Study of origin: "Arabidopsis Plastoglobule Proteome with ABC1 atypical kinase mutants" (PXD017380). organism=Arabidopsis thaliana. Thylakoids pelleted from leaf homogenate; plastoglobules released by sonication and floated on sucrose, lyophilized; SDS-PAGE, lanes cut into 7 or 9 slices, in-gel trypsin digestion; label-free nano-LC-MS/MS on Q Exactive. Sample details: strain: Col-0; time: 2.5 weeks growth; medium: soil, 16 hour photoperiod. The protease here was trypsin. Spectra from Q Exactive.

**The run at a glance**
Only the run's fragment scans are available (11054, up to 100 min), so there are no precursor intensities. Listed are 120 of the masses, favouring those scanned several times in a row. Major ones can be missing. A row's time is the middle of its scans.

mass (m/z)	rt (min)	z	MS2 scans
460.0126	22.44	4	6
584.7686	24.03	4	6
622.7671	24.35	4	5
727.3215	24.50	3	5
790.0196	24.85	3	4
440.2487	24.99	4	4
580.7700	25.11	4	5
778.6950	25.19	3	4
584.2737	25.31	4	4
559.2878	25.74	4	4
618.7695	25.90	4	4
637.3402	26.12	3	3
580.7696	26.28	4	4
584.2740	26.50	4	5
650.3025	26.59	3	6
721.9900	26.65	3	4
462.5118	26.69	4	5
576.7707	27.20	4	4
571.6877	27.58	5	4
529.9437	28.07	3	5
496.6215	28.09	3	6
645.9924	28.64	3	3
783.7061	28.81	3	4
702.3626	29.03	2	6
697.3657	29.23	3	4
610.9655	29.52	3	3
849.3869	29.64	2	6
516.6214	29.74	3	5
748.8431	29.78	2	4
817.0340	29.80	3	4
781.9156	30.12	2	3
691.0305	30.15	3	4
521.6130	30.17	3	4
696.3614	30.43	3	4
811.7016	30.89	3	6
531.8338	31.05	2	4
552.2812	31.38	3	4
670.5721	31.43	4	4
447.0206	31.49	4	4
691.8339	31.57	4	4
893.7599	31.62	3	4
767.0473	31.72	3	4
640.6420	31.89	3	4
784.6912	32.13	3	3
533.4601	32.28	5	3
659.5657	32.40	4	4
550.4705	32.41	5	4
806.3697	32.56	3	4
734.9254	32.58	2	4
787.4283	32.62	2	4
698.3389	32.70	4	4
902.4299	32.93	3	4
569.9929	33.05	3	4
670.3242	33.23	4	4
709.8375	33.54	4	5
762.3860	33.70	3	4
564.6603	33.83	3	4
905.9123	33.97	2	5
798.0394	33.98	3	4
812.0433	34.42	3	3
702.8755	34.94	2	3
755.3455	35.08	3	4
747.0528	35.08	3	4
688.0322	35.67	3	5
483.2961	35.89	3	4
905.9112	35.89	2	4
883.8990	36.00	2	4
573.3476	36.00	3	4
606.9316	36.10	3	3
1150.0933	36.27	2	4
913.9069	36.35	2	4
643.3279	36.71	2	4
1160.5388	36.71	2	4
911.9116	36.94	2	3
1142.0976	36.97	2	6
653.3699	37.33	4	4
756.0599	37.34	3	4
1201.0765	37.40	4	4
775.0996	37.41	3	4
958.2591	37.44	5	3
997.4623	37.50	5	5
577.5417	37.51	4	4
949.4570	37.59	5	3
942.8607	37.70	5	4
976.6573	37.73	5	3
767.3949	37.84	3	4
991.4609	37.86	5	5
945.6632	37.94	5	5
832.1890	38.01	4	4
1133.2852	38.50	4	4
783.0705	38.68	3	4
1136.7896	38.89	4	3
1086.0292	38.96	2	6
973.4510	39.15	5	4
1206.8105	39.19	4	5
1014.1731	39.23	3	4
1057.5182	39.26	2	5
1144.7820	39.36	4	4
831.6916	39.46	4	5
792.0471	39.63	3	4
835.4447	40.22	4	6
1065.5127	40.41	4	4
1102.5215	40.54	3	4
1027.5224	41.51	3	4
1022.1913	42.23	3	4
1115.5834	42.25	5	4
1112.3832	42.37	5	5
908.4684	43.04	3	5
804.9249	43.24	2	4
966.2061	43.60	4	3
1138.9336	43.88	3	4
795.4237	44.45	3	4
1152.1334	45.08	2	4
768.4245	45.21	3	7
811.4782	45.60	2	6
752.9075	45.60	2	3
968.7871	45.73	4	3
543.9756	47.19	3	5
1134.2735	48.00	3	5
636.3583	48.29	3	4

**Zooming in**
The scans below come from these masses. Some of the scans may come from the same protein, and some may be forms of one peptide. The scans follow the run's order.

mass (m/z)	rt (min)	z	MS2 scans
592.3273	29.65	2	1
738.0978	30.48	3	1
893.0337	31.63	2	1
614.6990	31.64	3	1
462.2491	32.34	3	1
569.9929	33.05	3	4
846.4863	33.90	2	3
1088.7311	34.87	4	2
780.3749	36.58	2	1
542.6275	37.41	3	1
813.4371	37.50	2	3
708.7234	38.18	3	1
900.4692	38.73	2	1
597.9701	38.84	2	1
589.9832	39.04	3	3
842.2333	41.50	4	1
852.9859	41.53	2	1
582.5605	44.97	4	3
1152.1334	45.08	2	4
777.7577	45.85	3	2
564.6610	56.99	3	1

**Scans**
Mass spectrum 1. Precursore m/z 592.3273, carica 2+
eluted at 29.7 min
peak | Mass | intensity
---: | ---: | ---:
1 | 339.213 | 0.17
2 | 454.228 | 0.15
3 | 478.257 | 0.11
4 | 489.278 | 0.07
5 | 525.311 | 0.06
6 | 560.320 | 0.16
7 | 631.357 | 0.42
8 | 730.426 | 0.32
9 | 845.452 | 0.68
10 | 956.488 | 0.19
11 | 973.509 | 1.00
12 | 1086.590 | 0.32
Assignment: PLQDVAANISR
Confidence: very high, 99%
Source protein: Probable plastid-lipid-associated protein 3, chloroplastic (PAP3, O82291)
Marked peaks:
ion	m/z
b4	454.228
y9-H2O++	478.257
y4	489.278
y5	560.320
y6	631.357
y7	730.426
y8	845.452
y9-NH3	956.488
y9	973.509
y10	1086.590

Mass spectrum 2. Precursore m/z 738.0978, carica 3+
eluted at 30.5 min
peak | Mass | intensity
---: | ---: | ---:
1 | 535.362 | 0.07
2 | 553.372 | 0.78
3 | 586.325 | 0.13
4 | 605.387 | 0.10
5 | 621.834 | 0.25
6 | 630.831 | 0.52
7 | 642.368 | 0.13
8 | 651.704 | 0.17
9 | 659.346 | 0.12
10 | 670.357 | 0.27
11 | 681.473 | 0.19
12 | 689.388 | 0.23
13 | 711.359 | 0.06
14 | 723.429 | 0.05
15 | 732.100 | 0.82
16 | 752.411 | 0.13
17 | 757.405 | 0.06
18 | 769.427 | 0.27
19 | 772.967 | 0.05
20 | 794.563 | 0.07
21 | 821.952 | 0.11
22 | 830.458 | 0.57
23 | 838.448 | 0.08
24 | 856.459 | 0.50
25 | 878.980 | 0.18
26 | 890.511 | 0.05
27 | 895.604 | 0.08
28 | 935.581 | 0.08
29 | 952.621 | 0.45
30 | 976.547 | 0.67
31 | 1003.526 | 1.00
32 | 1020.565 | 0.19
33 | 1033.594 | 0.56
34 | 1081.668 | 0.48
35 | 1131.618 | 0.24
Assignment: SPSRIEVSFKEGTLKPPVIK
Confidence: very high, 99%
Source protein: Probable plastid-lipid-associated protein 3, chloroplastic (PAP3, O82291)
Marked peaks:
ion	m/z
y5	553.372
y11++	605.387
b11-H2O++	621.834
b11++	630.831
b12++	659.346
b6	670.357
y6	681.473
precursor-H2O+++	732.100
b7-NH3	752.411
b14-H2O++	757.405
b7	769.427
y7	794.563
b15-NH3++	821.952
b15++	830.458
b8-H2O	838.448
b8	856.459
b16++	878.980
y8	895.604
y9-NH3	935.581
y9	952.621
b9	1003.526
b19++	1033.594
y10	1081.668
b10	1131.618

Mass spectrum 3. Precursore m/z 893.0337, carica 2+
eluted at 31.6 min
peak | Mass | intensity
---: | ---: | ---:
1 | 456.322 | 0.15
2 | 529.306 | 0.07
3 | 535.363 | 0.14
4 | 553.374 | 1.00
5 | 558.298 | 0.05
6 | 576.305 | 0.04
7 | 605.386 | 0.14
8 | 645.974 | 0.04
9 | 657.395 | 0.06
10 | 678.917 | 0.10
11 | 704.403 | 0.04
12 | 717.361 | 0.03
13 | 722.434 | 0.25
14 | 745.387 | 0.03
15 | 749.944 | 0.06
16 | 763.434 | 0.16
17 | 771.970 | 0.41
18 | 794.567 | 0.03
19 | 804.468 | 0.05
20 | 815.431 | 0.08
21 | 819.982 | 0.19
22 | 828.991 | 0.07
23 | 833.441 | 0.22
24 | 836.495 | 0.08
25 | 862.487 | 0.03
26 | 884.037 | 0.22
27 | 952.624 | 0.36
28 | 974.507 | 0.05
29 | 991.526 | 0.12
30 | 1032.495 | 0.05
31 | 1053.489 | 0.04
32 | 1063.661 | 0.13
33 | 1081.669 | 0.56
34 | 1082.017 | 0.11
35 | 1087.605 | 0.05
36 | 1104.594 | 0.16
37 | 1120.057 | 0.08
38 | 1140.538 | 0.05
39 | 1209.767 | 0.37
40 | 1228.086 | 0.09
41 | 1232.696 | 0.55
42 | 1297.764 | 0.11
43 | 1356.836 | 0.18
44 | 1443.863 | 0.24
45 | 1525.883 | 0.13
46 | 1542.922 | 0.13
Against scan 2, this peptide measures about 427.22 Da lighter. Recurring here: scan 2's y5, y9, y10 and y11++. Moved by the same mass, divided by the ion's charge: that scan's b9 to 576.305 (b5 here), b10 to 704.403 (b6 here), b19++ to 819.982 (b15++ here).
Assignment: IEVSFKEGTLKPPVIK
Confidence: very high, 99%
Source protein: Probable plastid-lipid-associated protein 3, chloroplastic (PAP3, O82291)
Marked peaks:
ion	m/z
y4	456.322
y5	553.374
b5-H2O	558.298
b5	576.305
y11++	605.386
y12++	678.917
b6	704.403
y13++	722.434
b14++	763.434
y14++	771.970
b7-H2O	815.431
b15++	819.982
b7	833.441
y15++	836.495
precursor-H2O++	884.037
y9	952.624
b9	991.526
y10-H2O	1063.661
y10	1081.669
b10	1104.594
y11	1209.767
b11	1232.696
y12	1356.836
y13	1443.863
b14	1525.883
y14	1542.922

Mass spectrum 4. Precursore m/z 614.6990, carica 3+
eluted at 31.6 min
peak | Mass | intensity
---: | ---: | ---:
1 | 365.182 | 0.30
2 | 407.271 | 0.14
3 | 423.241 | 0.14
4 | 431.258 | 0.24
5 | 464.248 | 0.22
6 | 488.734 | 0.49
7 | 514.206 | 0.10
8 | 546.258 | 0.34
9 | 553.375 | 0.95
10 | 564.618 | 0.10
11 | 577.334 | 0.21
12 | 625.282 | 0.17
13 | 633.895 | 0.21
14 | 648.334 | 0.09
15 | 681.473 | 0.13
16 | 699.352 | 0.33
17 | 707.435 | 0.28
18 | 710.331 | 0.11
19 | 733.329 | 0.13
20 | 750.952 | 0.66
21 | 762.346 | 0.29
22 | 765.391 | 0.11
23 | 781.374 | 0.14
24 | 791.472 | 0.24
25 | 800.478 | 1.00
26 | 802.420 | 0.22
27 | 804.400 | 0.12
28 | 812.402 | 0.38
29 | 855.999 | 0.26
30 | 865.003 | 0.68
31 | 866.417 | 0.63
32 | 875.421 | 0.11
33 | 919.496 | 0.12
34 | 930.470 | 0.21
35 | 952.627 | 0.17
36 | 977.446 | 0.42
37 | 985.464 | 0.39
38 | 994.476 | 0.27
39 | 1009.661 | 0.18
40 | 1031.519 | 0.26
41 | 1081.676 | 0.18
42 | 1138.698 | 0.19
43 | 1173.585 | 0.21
Relative to scan 3, the neutral mass is about 57.02 Da heavier. The peaks in common include that scan's y5, y9 and y10. Moved by the same mass, divided by the ion's charge: that scan's y11++ to 633.895, y12++ to 707.435, y13++ to 750.952, y14++ to 800.478, y15++ to 865.003.
Assignment: IEVSFK[Carbamidomethyl]EGTLKPPVIK
Confidence: moderate, 65%
Alternative assignments: IEVSFKE[Carbamidomethyl]GTLKPPVIK (very low, 5%)
Same sequence; the site is what is uncertain.
Source protein: Probable plastid-lipid-associated protein 3, chloroplastic (PAP3, O82291), if the peptide is right
Marked peaks for the first candidate:
ion	m/z
internal-PPVI	407.271
y5	553.375
y11++	633.895
y6	681.473
y12++	707.435
y13++	750.952
y14-H2O++	791.472
y14++	800.478
y15-H2O++	855.999
y15++	865.003
b8-NH3	930.470
y9	952.627
b9-NH3	1031.519
y10	1081.676

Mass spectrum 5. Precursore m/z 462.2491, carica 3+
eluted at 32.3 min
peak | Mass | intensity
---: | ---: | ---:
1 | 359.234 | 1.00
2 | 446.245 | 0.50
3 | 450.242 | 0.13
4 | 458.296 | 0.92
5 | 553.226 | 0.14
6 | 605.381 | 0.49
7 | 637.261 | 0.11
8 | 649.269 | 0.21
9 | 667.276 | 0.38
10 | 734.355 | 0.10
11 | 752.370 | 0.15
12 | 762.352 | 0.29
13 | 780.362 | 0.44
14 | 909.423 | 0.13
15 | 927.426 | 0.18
Assignment: ISRGDGGLFVLAR plus an aluminium ion in place of three protons (+23.958 Da), site not determined
Confidence: low, 40%
Source protein: Probable plastid-lipid-associated protein 3, chloroplastic (PAP3, O82291), if the peptide is right
Marked peaks:
ion	m/z
y3	359.234
b5	553.226
y5	605.381
b7-H2O	649.269
b7	667.276
b8-H2O	762.352
b8	780.362
b9-H2O	909.423
b9	927.426

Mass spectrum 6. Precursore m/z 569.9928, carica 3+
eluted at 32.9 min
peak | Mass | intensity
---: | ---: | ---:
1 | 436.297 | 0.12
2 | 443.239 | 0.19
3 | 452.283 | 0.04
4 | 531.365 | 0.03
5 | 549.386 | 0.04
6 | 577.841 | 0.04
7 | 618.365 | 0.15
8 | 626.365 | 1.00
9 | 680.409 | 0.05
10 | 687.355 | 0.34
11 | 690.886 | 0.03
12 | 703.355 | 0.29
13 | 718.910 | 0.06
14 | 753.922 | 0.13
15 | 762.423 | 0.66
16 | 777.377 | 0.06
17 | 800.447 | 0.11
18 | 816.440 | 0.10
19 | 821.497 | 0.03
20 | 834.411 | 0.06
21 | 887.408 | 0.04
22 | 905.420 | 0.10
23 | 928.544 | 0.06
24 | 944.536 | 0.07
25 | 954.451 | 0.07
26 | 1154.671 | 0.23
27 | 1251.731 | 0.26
Assignment: ALSGQPPLKLP[Oxidation]FPGNR
Confidence: low, 45%
Alternative assignments: ALSGQPP[Oxidation]LKLPFPGNR (very low, 20%); ALSGQPPLKLPFP[Oxidation]GNR (very low, 10%)
Same sequence; the site is what is uncertain.
Source protein: Probable plastid-lipid-associated protein 3, chloroplastic (PAP3, O82291), if the peptide is right
Marked peaks for the first candidate:
ion	m/z
internal-PPLK	436.297
y4	443.239
y10++	577.841
y11++	626.365
y6	703.355
y13++	718.910
y14++	762.423
y7	816.440
y8	944.536
y10	1154.671
y11	1251.731

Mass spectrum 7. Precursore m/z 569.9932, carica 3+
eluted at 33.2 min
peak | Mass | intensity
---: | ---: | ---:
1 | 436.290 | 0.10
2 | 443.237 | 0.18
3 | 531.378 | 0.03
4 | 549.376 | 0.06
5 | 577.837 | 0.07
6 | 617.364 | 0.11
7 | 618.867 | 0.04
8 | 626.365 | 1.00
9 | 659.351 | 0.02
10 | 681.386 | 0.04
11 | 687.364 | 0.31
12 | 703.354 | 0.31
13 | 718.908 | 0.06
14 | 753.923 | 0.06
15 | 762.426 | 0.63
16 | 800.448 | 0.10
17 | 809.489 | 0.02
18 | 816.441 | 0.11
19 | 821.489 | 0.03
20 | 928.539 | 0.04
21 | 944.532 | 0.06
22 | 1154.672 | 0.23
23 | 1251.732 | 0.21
Assignment: ALSGQPPLKLP[Oxidation]FPGNR
Confidence: low, 45%
Alternative assignments: ALSGQPP[Oxidation]LKLPFPGNR (very low, 20%); ALSGQPPLKLPFP[Oxidation]GNR (very low, 5%)
Same sequence; the site is what is uncertain.
Source protein: Probable plastid-lipid-associated protein 3, chloroplastic (PAP3, O82291), if the peptide is right
Marked peaks for the first candidate:
ion	m/z
internal-PPLK	436.290
y4	443.237
internal-PPLKL	549.376
y10++	577.837
y11++	626.365
y6	703.354
y13++	718.908
y14++	762.426
y7	816.441
y8	944.532
y10	1154.672
y11	1251.732

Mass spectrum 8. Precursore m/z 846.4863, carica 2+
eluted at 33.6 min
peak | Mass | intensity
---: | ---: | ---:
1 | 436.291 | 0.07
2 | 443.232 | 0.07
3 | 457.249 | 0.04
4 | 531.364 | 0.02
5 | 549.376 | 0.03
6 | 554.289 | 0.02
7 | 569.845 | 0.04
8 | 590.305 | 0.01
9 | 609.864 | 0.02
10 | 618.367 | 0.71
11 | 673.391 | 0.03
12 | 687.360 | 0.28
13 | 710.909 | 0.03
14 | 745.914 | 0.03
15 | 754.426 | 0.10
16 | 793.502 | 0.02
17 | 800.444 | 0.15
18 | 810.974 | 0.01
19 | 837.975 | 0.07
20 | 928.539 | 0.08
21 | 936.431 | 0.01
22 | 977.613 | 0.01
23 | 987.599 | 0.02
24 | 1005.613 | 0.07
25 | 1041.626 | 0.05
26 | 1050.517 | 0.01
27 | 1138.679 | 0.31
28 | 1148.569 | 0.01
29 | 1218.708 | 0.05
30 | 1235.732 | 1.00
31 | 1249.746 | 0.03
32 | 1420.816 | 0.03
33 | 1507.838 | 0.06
Assignment: ALSGQPPLKLPFPGNR
Confidence: very high, 99%
Source protein: Probable plastid-lipid-associated protein 3, chloroplastic (PAP3, O82291)
Marked peaks:
ion	m/z
internal-PPLK	436.291
y4	443.232
b5	457.249
internal-PPLKL	549.376
b6	554.289
y10++	569.845
y5	590.305
y11-NH3++	609.864
y11++	618.367
y6	687.360
y13++	710.909
y14-NH3++	745.914
y14++	754.426
y7	800.444
y15++	810.974
precursor-NH3++	837.975
y8	928.539
a10	977.613
b10-H2O	987.599
b10	1005.613
y9	1041.626
y10	1138.679
y11-NH3	1218.708
y11	1235.732
b12	1249.746
y13	1420.816
y14	1507.838

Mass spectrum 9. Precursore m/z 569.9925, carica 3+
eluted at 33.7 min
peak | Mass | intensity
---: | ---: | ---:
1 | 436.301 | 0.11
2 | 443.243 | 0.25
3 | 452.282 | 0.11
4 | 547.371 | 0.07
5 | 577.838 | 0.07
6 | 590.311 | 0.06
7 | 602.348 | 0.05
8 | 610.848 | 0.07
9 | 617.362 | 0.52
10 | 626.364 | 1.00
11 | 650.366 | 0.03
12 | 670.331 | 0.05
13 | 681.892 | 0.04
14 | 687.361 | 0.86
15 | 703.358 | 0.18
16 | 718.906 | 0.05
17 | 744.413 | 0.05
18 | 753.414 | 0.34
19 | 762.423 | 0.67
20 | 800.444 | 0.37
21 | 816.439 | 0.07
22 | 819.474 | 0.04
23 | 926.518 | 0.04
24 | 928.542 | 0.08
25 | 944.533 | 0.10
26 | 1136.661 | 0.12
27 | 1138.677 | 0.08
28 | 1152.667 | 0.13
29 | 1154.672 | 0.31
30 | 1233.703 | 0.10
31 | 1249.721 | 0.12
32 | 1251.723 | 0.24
Against scan 8, the neutral mass is about 16.00 Da heavier. Recurring here: that scan's y4, y5, y6, y7 and y8. Moved by the same mass, divided by the ion's charge: that scan's y10 to 1154.672, y10++ to 577.838, y11 to 1251.723, y11++ to 626.364, y13++ to 718.906.
Assignment: ALSGQPP[Oxidation]LKLPFPGNR
Confidence: moderate, 70%
Source protein: Probable plastid-lipid-associated protein 3, chloroplastic (PAP3, O82291), if the peptide is right
Marked peaks:
ion	m/z
y4	443.243
y10++	577.838
y5	590.311
y11++	626.364
y6-NH3	670.331
b13++	681.892
y6	687.361
y13++	718.906
y14-H2O++	753.414
y14++	762.423
y7	800.444
y8	928.542
y10	1154.672
y11	1251.723

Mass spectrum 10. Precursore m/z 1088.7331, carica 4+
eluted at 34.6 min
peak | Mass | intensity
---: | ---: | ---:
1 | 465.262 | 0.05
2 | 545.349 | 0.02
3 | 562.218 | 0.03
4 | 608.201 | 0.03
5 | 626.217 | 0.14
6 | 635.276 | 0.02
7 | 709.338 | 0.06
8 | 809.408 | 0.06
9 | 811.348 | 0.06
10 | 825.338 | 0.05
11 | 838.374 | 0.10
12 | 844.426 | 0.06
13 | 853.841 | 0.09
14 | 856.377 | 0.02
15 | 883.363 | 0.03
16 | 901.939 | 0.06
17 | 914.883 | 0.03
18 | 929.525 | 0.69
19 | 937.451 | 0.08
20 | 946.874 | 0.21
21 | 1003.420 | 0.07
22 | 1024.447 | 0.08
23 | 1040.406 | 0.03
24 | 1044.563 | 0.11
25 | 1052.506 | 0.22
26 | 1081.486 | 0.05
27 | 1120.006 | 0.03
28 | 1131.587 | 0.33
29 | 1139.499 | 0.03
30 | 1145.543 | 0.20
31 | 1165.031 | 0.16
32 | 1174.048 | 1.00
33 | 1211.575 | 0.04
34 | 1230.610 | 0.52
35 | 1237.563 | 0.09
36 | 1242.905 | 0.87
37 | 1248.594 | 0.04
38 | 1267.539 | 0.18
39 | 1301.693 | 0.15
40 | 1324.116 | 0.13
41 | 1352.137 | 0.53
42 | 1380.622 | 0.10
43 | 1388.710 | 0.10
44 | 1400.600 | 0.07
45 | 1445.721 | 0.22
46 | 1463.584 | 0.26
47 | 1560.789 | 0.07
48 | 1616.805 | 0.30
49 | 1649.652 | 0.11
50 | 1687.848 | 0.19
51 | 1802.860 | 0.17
Assignment: FM[Oxidation]ESDPPRNEDEWGGEIGGETEADAGNGSAVSDPTWELKR
Confidence: high, 90%
Source protein: Probable plastid-lipid-associated protein 3, chloroplastic (PAP3, O82291)
Marked peaks:
ion	m/z
y7++	465.262
y4	545.349
b5-CH4SO	562.218
b5-H2O	608.201
b5	626.217
b13++	825.338
y16++	844.426
b14++	853.841
y17++	901.939
y7	929.525
y18++	937.451
b16++	946.874
b17++	1003.420
y8	1044.563
y20++	1052.506
y9	1131.587
y22++	1145.543
y23-H2O++	1165.031
y23++	1174.048
y35+++	1242.905
y11	1301.693
y27++	1352.137
y12	1388.710
y13	1445.721
b12	1463.584
y15	1616.805
b13	1649.652
y16	1687.848
y17	1802.860

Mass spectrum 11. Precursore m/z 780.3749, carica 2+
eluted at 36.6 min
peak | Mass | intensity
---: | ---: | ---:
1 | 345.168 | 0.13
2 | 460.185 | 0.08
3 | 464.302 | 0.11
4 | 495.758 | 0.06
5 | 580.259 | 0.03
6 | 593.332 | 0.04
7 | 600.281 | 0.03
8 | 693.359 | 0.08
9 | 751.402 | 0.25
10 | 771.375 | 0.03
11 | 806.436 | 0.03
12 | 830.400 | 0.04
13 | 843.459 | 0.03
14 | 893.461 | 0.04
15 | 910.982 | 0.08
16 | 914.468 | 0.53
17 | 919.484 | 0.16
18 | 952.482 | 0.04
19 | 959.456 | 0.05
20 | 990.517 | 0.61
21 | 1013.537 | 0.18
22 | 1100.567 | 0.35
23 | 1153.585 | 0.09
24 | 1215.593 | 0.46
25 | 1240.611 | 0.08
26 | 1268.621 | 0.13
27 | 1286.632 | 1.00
Assignment: C[Carbamidomethyl]LADSVYGTELGFK
Confidence: very high, 99%
Source protein: Probable plastid-lipid-associated protein 3, chloroplastic (PAP3, O82291)
Marked peaks:
ion	m/z
b4	460.185
y5	593.332
y7	751.402
precursor-H2O++	771.375
y8	914.468
y9	1013.537
y10	1100.567
y11	1215.593
y12-H2O	1268.621
y12	1286.632

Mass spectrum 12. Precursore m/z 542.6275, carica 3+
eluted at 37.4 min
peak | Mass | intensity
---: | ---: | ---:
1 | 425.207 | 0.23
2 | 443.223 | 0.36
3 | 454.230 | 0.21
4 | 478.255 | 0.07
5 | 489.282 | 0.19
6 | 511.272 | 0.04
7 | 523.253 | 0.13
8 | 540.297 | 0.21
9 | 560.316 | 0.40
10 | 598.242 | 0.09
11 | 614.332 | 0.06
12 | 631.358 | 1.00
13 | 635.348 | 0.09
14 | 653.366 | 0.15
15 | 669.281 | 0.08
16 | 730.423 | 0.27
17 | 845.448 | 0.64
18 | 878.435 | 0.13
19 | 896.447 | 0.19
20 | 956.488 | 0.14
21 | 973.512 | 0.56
Relative to scan 1, the neutral mass is about 442.22 Da heavier. Recurring here: scan 1's y4, y5, y6, y7, y8 and y9. Moved by the same mass: scan 1's b4 to 896.447 (b8 here).
Assignment: QSLNPLQDVAANISR
Confidence: very high, 99%
Source protein: Probable plastid-lipid-associated protein 3, chloroplastic (PAP3, O82291)
Marked peaks:
ion	m/z
b4-H2O	425.207
b4	443.223
internal-PLQD	454.230
y9-H2O++	478.255
y4	489.282
b5-NH3	523.253
y5	560.316
y6-NH3	614.332
y6	631.358
b6-H2O	635.348
b6	653.366
y7	730.423
y8	845.448
b8-H2O	878.435
b8	896.447
y9-NH3	956.488
y9	973.512

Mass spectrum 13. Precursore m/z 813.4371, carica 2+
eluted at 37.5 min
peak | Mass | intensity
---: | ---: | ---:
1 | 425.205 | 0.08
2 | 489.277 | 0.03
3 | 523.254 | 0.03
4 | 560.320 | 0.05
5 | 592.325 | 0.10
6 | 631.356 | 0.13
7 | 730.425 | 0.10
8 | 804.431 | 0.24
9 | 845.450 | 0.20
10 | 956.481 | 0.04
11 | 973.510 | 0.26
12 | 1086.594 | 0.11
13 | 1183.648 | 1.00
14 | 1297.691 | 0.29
Same neutral mass as scan 12, in a different charge state and at about the same time. Recurring here: scan 12's y4, y5, y6, y7, y8 and y9.
Assignment: QSLNPLQDVAANISR
Confidence: very high, 99%
Source protein: Probable plastid-lipid-associated protein 3, chloroplastic (PAP3, O82291)
Marked peaks:
ion	m/z
y4	489.277
b5-NH3	523.254
y5	560.320
y11++	592.325
y6	631.356
y7	730.425
precursor-H2O++	804.431
y8	845.450
y9-NH3	956.481
y9	973.510
y10	1086.594
y11	1183.648
y12	1297.691

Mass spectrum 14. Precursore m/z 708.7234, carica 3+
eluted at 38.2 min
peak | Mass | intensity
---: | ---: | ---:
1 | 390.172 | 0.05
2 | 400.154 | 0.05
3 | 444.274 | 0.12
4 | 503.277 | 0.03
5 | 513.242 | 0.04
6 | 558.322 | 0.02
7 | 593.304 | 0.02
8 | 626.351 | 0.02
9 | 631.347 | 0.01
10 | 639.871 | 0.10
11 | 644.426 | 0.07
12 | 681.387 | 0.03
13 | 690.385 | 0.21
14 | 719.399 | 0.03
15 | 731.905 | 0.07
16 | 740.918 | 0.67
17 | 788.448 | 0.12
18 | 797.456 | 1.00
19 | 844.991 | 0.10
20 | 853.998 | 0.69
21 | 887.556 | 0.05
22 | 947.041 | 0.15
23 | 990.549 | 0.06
Assignment: GSSWLLTTYLDKDLRISR
Confidence: very high, 99%
Source protein: Probable plastid-lipid-associated protein 3, chloroplastic (PAP3, O82291)
Marked peaks:
ion	m/z
b4-H2O	400.154
y7++	444.274
b5-H2O	513.242
y9++	558.322
y10-NH3++	631.347
y10++	639.871
y5	644.426
y11-H2O++	681.387
y11++	690.385
y12-H2O++	731.905
y12++	740.918
y13-H2O++	788.448
y13++	797.456
y14-H2O++	844.991
y14++	853.998
y7	887.556
y15++	947.041
y16++	990.549

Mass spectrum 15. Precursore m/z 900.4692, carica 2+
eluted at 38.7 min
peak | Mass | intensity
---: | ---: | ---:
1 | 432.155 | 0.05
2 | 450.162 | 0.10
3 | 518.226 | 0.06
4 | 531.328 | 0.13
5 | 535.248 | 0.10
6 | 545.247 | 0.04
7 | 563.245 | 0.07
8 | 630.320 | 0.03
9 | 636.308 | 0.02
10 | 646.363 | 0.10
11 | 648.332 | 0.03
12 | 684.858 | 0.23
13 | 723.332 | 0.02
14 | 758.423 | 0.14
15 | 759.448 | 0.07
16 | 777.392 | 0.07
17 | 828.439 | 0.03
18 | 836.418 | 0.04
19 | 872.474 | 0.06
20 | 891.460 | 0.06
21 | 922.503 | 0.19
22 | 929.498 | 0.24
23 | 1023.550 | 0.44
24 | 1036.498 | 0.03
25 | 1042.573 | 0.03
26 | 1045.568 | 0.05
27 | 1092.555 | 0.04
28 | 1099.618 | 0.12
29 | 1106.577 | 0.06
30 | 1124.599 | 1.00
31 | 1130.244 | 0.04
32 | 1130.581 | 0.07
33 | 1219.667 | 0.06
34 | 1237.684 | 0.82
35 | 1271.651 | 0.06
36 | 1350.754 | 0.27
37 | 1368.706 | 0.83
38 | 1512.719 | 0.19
Assignment: GSSW[Dioxidation]LLTTYLDKDLR
Confidence: high, 85%
Source protein: Probable plastid-lipid-associated protein 3, chloroplastic (PAP3, O82291)
Marked peaks:
ion	m/z
b4-H2O	432.155
b4	450.162
y4	531.328
b5	563.245
y5	646.363
y6	759.448
b7	777.392
y13++	828.439
precursor-H2O++	891.460
y7	922.503
y8	1023.550
y9-H2O	1106.577
y9	1124.599
y10-H2O	1219.667
y10	1237.684
y11	1350.754
b13	1512.719

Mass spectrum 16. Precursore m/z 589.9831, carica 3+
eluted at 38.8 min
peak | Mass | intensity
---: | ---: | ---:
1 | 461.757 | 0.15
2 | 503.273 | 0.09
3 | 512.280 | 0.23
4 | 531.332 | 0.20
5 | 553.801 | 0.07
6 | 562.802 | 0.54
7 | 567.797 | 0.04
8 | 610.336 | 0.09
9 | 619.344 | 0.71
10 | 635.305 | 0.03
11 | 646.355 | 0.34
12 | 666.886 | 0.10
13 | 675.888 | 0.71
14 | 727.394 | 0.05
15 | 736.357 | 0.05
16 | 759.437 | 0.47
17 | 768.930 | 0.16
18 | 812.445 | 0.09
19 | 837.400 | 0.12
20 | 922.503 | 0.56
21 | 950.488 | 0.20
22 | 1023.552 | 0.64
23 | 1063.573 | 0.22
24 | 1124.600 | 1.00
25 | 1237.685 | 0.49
Relative to scan 15, this peptide measures about 32.00 Da lighter. Recurring here: scan 15's y4, y5, y6, y7, y8, y9 and y10. Shifted by that mass, divided by the ion's charge: that scan's y13++ to 812.445.
Assignment: GSSWLLTTYLDKDLR
Confidence: very high, 99%
Source protein: Probable plastid-lipid-associated protein 3, chloroplastic (PAP3, O82291)
Marked peaks:
ion	m/z
y7++	461.757
y8-H2O++	503.273
y8++	512.280
y4	531.332
y9-H2O++	553.801
y9++	562.802
y10-H2O++	610.336
y10++	619.344
y5	646.355
y11-H2O++	666.886
y11++	675.888
y6	759.437
y12++	768.930
y13++	812.445
y7	922.503
y8	1023.552
y9	1124.600
y10	1237.685

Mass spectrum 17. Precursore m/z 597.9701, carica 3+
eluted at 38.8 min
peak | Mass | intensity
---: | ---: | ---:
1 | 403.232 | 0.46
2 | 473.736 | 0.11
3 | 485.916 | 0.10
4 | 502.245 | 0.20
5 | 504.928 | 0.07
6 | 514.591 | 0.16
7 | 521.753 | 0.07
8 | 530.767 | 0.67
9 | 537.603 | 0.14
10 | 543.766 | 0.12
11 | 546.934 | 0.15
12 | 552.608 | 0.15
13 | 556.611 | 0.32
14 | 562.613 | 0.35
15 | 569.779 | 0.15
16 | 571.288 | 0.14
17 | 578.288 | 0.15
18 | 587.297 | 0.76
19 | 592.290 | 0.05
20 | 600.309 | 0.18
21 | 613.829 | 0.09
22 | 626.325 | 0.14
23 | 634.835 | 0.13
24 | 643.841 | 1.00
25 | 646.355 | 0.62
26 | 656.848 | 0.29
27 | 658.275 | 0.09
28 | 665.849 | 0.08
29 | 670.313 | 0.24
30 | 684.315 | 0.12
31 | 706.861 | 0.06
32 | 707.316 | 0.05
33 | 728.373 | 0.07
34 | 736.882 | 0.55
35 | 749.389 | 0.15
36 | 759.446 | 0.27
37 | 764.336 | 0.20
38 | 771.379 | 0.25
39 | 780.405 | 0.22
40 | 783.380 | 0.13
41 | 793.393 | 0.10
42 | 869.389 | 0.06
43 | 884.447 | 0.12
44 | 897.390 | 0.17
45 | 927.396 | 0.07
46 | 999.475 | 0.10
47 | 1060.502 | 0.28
Assignment: GSSWLLTTYLDKDLR plus an aluminium ion in place of three protons (+23.958 Da), site not determined
Confidence: low, 40%
Source protein: Probable plastid-lipid-associated protein 3, chloroplastic (PAP3, O82291), if the peptide is right
Marked peaks:
ion	m/z
y3	403.232
y7++	473.736
precursor-NH3+++	592.290
b6-H2O	626.325
y5	670.313
y6	783.380

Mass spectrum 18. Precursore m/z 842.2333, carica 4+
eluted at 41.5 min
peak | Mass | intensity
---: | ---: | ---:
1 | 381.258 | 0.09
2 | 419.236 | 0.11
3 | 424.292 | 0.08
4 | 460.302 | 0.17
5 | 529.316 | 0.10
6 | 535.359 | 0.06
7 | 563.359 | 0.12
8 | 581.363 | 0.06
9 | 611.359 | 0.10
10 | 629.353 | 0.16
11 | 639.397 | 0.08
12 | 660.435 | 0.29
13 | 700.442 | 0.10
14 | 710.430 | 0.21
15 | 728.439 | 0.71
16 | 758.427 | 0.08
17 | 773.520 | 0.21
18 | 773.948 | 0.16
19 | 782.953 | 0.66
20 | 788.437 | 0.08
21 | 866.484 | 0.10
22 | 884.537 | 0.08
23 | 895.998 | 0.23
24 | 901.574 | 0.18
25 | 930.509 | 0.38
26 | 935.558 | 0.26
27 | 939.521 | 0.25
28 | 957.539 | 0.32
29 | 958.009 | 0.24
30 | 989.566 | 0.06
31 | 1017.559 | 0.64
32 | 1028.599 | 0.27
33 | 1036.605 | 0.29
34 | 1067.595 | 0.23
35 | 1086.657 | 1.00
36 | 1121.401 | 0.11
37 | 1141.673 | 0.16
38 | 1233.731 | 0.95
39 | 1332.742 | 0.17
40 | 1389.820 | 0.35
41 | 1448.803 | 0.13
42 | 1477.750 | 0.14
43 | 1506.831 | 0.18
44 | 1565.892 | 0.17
Assignment: EGTLKPPVIKSSVDLPESVGVFGQQISLSLLK
Confidence: high, 90%
Source protein: Probable plastid-lipid-associated protein 3, chloroplastic (PAP3, O82291)
Marked peaks:
ion	m/z
internal-PPVIK	535.359
y6	660.435
y7	773.520
b15-H2O++	773.948
b15++	782.953
y8-NH3	884.537
b17++	895.998
y8	901.574
b18-H2O++	930.509
b9	935.558
b18++	939.521
b20++	1017.559
y10	1086.657
y11	1233.731
y13	1389.820

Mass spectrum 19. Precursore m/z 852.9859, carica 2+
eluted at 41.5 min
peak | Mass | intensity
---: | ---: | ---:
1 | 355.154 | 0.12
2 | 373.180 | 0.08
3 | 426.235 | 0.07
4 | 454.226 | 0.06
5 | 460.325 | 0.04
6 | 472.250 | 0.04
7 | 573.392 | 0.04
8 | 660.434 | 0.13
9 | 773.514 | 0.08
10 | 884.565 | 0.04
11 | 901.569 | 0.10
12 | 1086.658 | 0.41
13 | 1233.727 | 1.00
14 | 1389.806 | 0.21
Against scan 18, this peptide measures about 1660.95 Da lighter. Shared peaks include scan 18's y6, y7, y8, y10, y11 and y13.
Assignment: ESVGVFGQQISLSLLK
Confidence: high, 90%
Source protein: Probable plastid-lipid-associated protein 3, chloroplastic (PAP3, O82291)
Marked peaks:
ion	m/z
b5-H2O	454.226
y5	573.392
y6	660.434
y7	773.514
y8	901.569
y10	1086.658
y11	1233.727
y13	1389.806

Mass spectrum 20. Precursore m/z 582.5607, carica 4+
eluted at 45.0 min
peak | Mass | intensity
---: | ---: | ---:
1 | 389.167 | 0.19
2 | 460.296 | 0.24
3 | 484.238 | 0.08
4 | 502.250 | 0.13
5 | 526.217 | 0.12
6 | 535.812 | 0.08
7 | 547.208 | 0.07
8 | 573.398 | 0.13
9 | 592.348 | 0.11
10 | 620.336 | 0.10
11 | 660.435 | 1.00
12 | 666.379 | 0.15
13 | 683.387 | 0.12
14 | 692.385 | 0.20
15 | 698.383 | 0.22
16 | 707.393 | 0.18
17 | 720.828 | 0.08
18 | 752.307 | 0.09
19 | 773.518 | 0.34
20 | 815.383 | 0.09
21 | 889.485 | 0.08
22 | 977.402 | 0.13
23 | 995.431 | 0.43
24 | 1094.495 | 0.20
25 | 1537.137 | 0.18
Assignment: SSVDLPESVGVFGQQISLSLLK with an aluminium ion in place of three protons (+23.958 Da); the site is not settled
Confidence: low, 40%
Source protein: Probable plastid-lipid-associated protein 3, chloroplastic (PAP3, O82291), if the peptide is right
Marked peaks:
ion	m/z
b4	389.167
b5-H2O	484.238
b5	502.250
y5	573.398
y6	660.435
b7	752.307
y7	773.518
b10-H2O	977.402
b10	995.431
b11	1094.495

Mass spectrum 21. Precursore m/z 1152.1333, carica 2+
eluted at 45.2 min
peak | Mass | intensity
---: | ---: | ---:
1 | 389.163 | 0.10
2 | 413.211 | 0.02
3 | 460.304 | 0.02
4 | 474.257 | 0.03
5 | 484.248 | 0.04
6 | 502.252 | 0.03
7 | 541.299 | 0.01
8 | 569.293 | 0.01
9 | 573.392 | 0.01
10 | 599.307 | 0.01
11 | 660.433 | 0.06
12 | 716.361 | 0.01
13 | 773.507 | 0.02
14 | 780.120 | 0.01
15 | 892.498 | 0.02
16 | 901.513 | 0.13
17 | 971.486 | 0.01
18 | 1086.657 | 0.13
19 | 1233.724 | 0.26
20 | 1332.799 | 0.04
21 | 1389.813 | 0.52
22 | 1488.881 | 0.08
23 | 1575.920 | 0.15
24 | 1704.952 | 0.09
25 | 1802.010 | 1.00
Compared with scan 19, this peptide measures about 598.29 Da heavier. The peaks in common include scan 19's y5, y6, y7, y10, y11 and y13.
Assignment: SSVDLPESVGVFGQQISLSLLK
Confidence: very high, 99%
Source protein: Probable plastid-lipid-associated protein 3, chloroplastic (PAP3, O82291)
Marked peaks:
ion	m/z
b4	389.163
y4	460.304
a5	474.257
b5-H2O	484.248
b5	502.252
internal-PESVGV	569.293
y5	573.392
b6	599.307
y6	660.433
y7	773.507
y17-H2O++	892.498
y17++	901.513
b10	971.486
y10	1086.657
y11	1233.724
y12	1332.799
y13	1389.813
y14	1488.881
y15	1575.920
y16	1704.952
y17	1802.010

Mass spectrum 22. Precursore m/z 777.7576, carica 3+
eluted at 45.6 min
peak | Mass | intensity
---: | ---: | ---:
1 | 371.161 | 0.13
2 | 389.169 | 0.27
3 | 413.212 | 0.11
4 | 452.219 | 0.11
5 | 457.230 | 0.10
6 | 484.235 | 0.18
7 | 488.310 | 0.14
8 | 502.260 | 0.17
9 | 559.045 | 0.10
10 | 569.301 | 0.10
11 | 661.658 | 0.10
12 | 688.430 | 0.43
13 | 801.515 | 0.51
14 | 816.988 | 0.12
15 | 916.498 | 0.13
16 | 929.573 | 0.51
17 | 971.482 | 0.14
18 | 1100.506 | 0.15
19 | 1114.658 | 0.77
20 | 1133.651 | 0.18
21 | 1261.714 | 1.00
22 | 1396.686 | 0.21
Assignment: SSVDLPESVGVFGQQISLS[Formyl]LLK
Confidence: very low, 35%
Source protein: Probable plastid-lipid-associated protein 3, chloroplastic (PAP3, O82291), if the peptide is right
Marked peaks:
ion	m/z
b4-H2O	371.161
b4	389.169
b5-H2O	484.235
y4	488.310
b5	502.260
internal-PESVGV	569.301
y6	688.430
y7	801.515
y8	929.573
b10	971.482
y10	1114.658
y11	1261.714

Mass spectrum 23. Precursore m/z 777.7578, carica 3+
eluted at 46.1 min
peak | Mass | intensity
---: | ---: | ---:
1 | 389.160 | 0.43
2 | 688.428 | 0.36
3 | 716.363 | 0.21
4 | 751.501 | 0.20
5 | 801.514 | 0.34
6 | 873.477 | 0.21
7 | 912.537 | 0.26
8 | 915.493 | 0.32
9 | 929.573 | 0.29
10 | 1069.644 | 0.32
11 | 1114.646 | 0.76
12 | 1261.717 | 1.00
Assignment: SSVDLPESVGVFGQQIS[Formyl]LSLLK
Confidence: very low, 20%
Alternative assignments: SSVDLPESVGVFGQQISLS[Formyl]LLK (very low, 20%)
Same sequence; the site is what is uncertain.
Source protein: Probable plastid-lipid-associated protein 3, chloroplastic (PAP3, O82291), if the peptide is right
Marked peaks for the first candidate:
ion	m/z
b4	389.160
y6	688.428
y7	801.514
y8-NH3	912.537
y17++	915.493
y8	929.573
y10	1114.646
y11	1261.717

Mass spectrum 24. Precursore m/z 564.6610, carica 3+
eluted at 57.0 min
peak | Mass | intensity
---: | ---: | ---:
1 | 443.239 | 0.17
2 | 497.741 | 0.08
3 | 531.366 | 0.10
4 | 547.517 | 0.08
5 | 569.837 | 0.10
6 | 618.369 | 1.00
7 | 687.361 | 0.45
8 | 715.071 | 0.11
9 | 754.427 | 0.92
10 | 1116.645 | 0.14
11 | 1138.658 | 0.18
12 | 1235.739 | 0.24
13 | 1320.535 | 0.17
Same neutral mass as scan 8, in a different charge state, but 23 min later. Shared peaks include scan 8's y4, y6, y10++, y11, y11++ and y14++.
Assignment: ALSGQPPLKLPFPGNR
Confidence: high, 90%
Source protein: Probable plastid-lipid-associated protein 3, chloroplastic (PAP3, O82291)
Marked peaks:
ion	m/z
y4	443.239
y10++	569.837
y11++	618.369
y6	687.361
y14++	754.427
y11	1235.739

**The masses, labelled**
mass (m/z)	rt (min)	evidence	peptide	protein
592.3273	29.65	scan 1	PLQDVAANISR	PAP3
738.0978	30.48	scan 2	SPSRIEVSFKEGTLKPPVIK	PAP3
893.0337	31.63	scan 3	IEVSFKEGTLKPPVIK	PAP3
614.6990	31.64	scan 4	IEVSFK[Carbamidomethyl]EGTLKPPVIK (uncertain)	PAP3, if the peptide is right
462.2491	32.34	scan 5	ISRGDGGLFVLAR with an aluminium ion in place of three protons (+23.958 Da) (unlocalised) (only a guess)	PAP3, if the peptide is right
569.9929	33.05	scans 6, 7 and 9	ALSGQPP[Oxidation]LKLPFPGNR (uncertain)	PAP3, if the peptide is right
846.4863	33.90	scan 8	ALSGQPPLKLPFPGNR	PAP3
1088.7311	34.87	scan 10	FM[Oxidation]ESDPPRNEDEWGGEIGGETEADAGNGSAVSDPTWELKR	PAP3
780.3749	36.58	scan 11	C[Carbamidomethyl]LADSVYGTELGFK	PAP3
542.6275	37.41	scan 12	QSLNPLQDVAANISR	PAP3
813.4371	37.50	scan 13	QSLNPLQDVAANISR	PAP3
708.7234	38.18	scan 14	GSSWLLTTYLDKDLRISR	PAP3
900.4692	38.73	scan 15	GSSW[Dioxidation]LLTTYLDKDLR	PAP3
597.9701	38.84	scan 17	GSSWLLTTYLDKDLR and an aluminium ion in place of three protons (+23.958 Da), position not fixed by the fragments (only a guess)	PAP3, if the peptide is right
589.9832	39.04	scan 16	GSSWLLTTYLDKDLR	PAP3
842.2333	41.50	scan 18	EGTLKPPVIKSSVDLPESVGVFGQQISLSLLK	PAP3
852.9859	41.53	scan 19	ESVGVFGQQISLSLLK	PAP3
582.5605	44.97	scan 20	SSVDLPESVGVFGQQISLSLLK and an aluminium ion in place of three protons (+23.958 Da), position not fixed by the fragments (only a guess)	PAP3, if the peptide is right
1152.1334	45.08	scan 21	SSVDLPESVGVFGQQISLSLLK	PAP3
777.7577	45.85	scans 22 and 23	SSVDLPESVGVFGQQISLS[Formyl]LLK (only a guess)	PAP3, if the peptide is right
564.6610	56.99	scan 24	ALSGQPPLKLPFPGNR	PAP3

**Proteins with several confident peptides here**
- Scans 1, 2, 3, 8, 10, 11, 12, 13, 14, 15, 16, 18, 19, 21 and 24: 12 peptides of Probable plastid-lipid-associated protein 3, chloroplastic (PAP3, O82291). These scans cover residues 116-169 and 268-358 of its 376 residues. Scans 4, 5, 6, 7, 9, 17, 20, 22 and 23 may belong here too.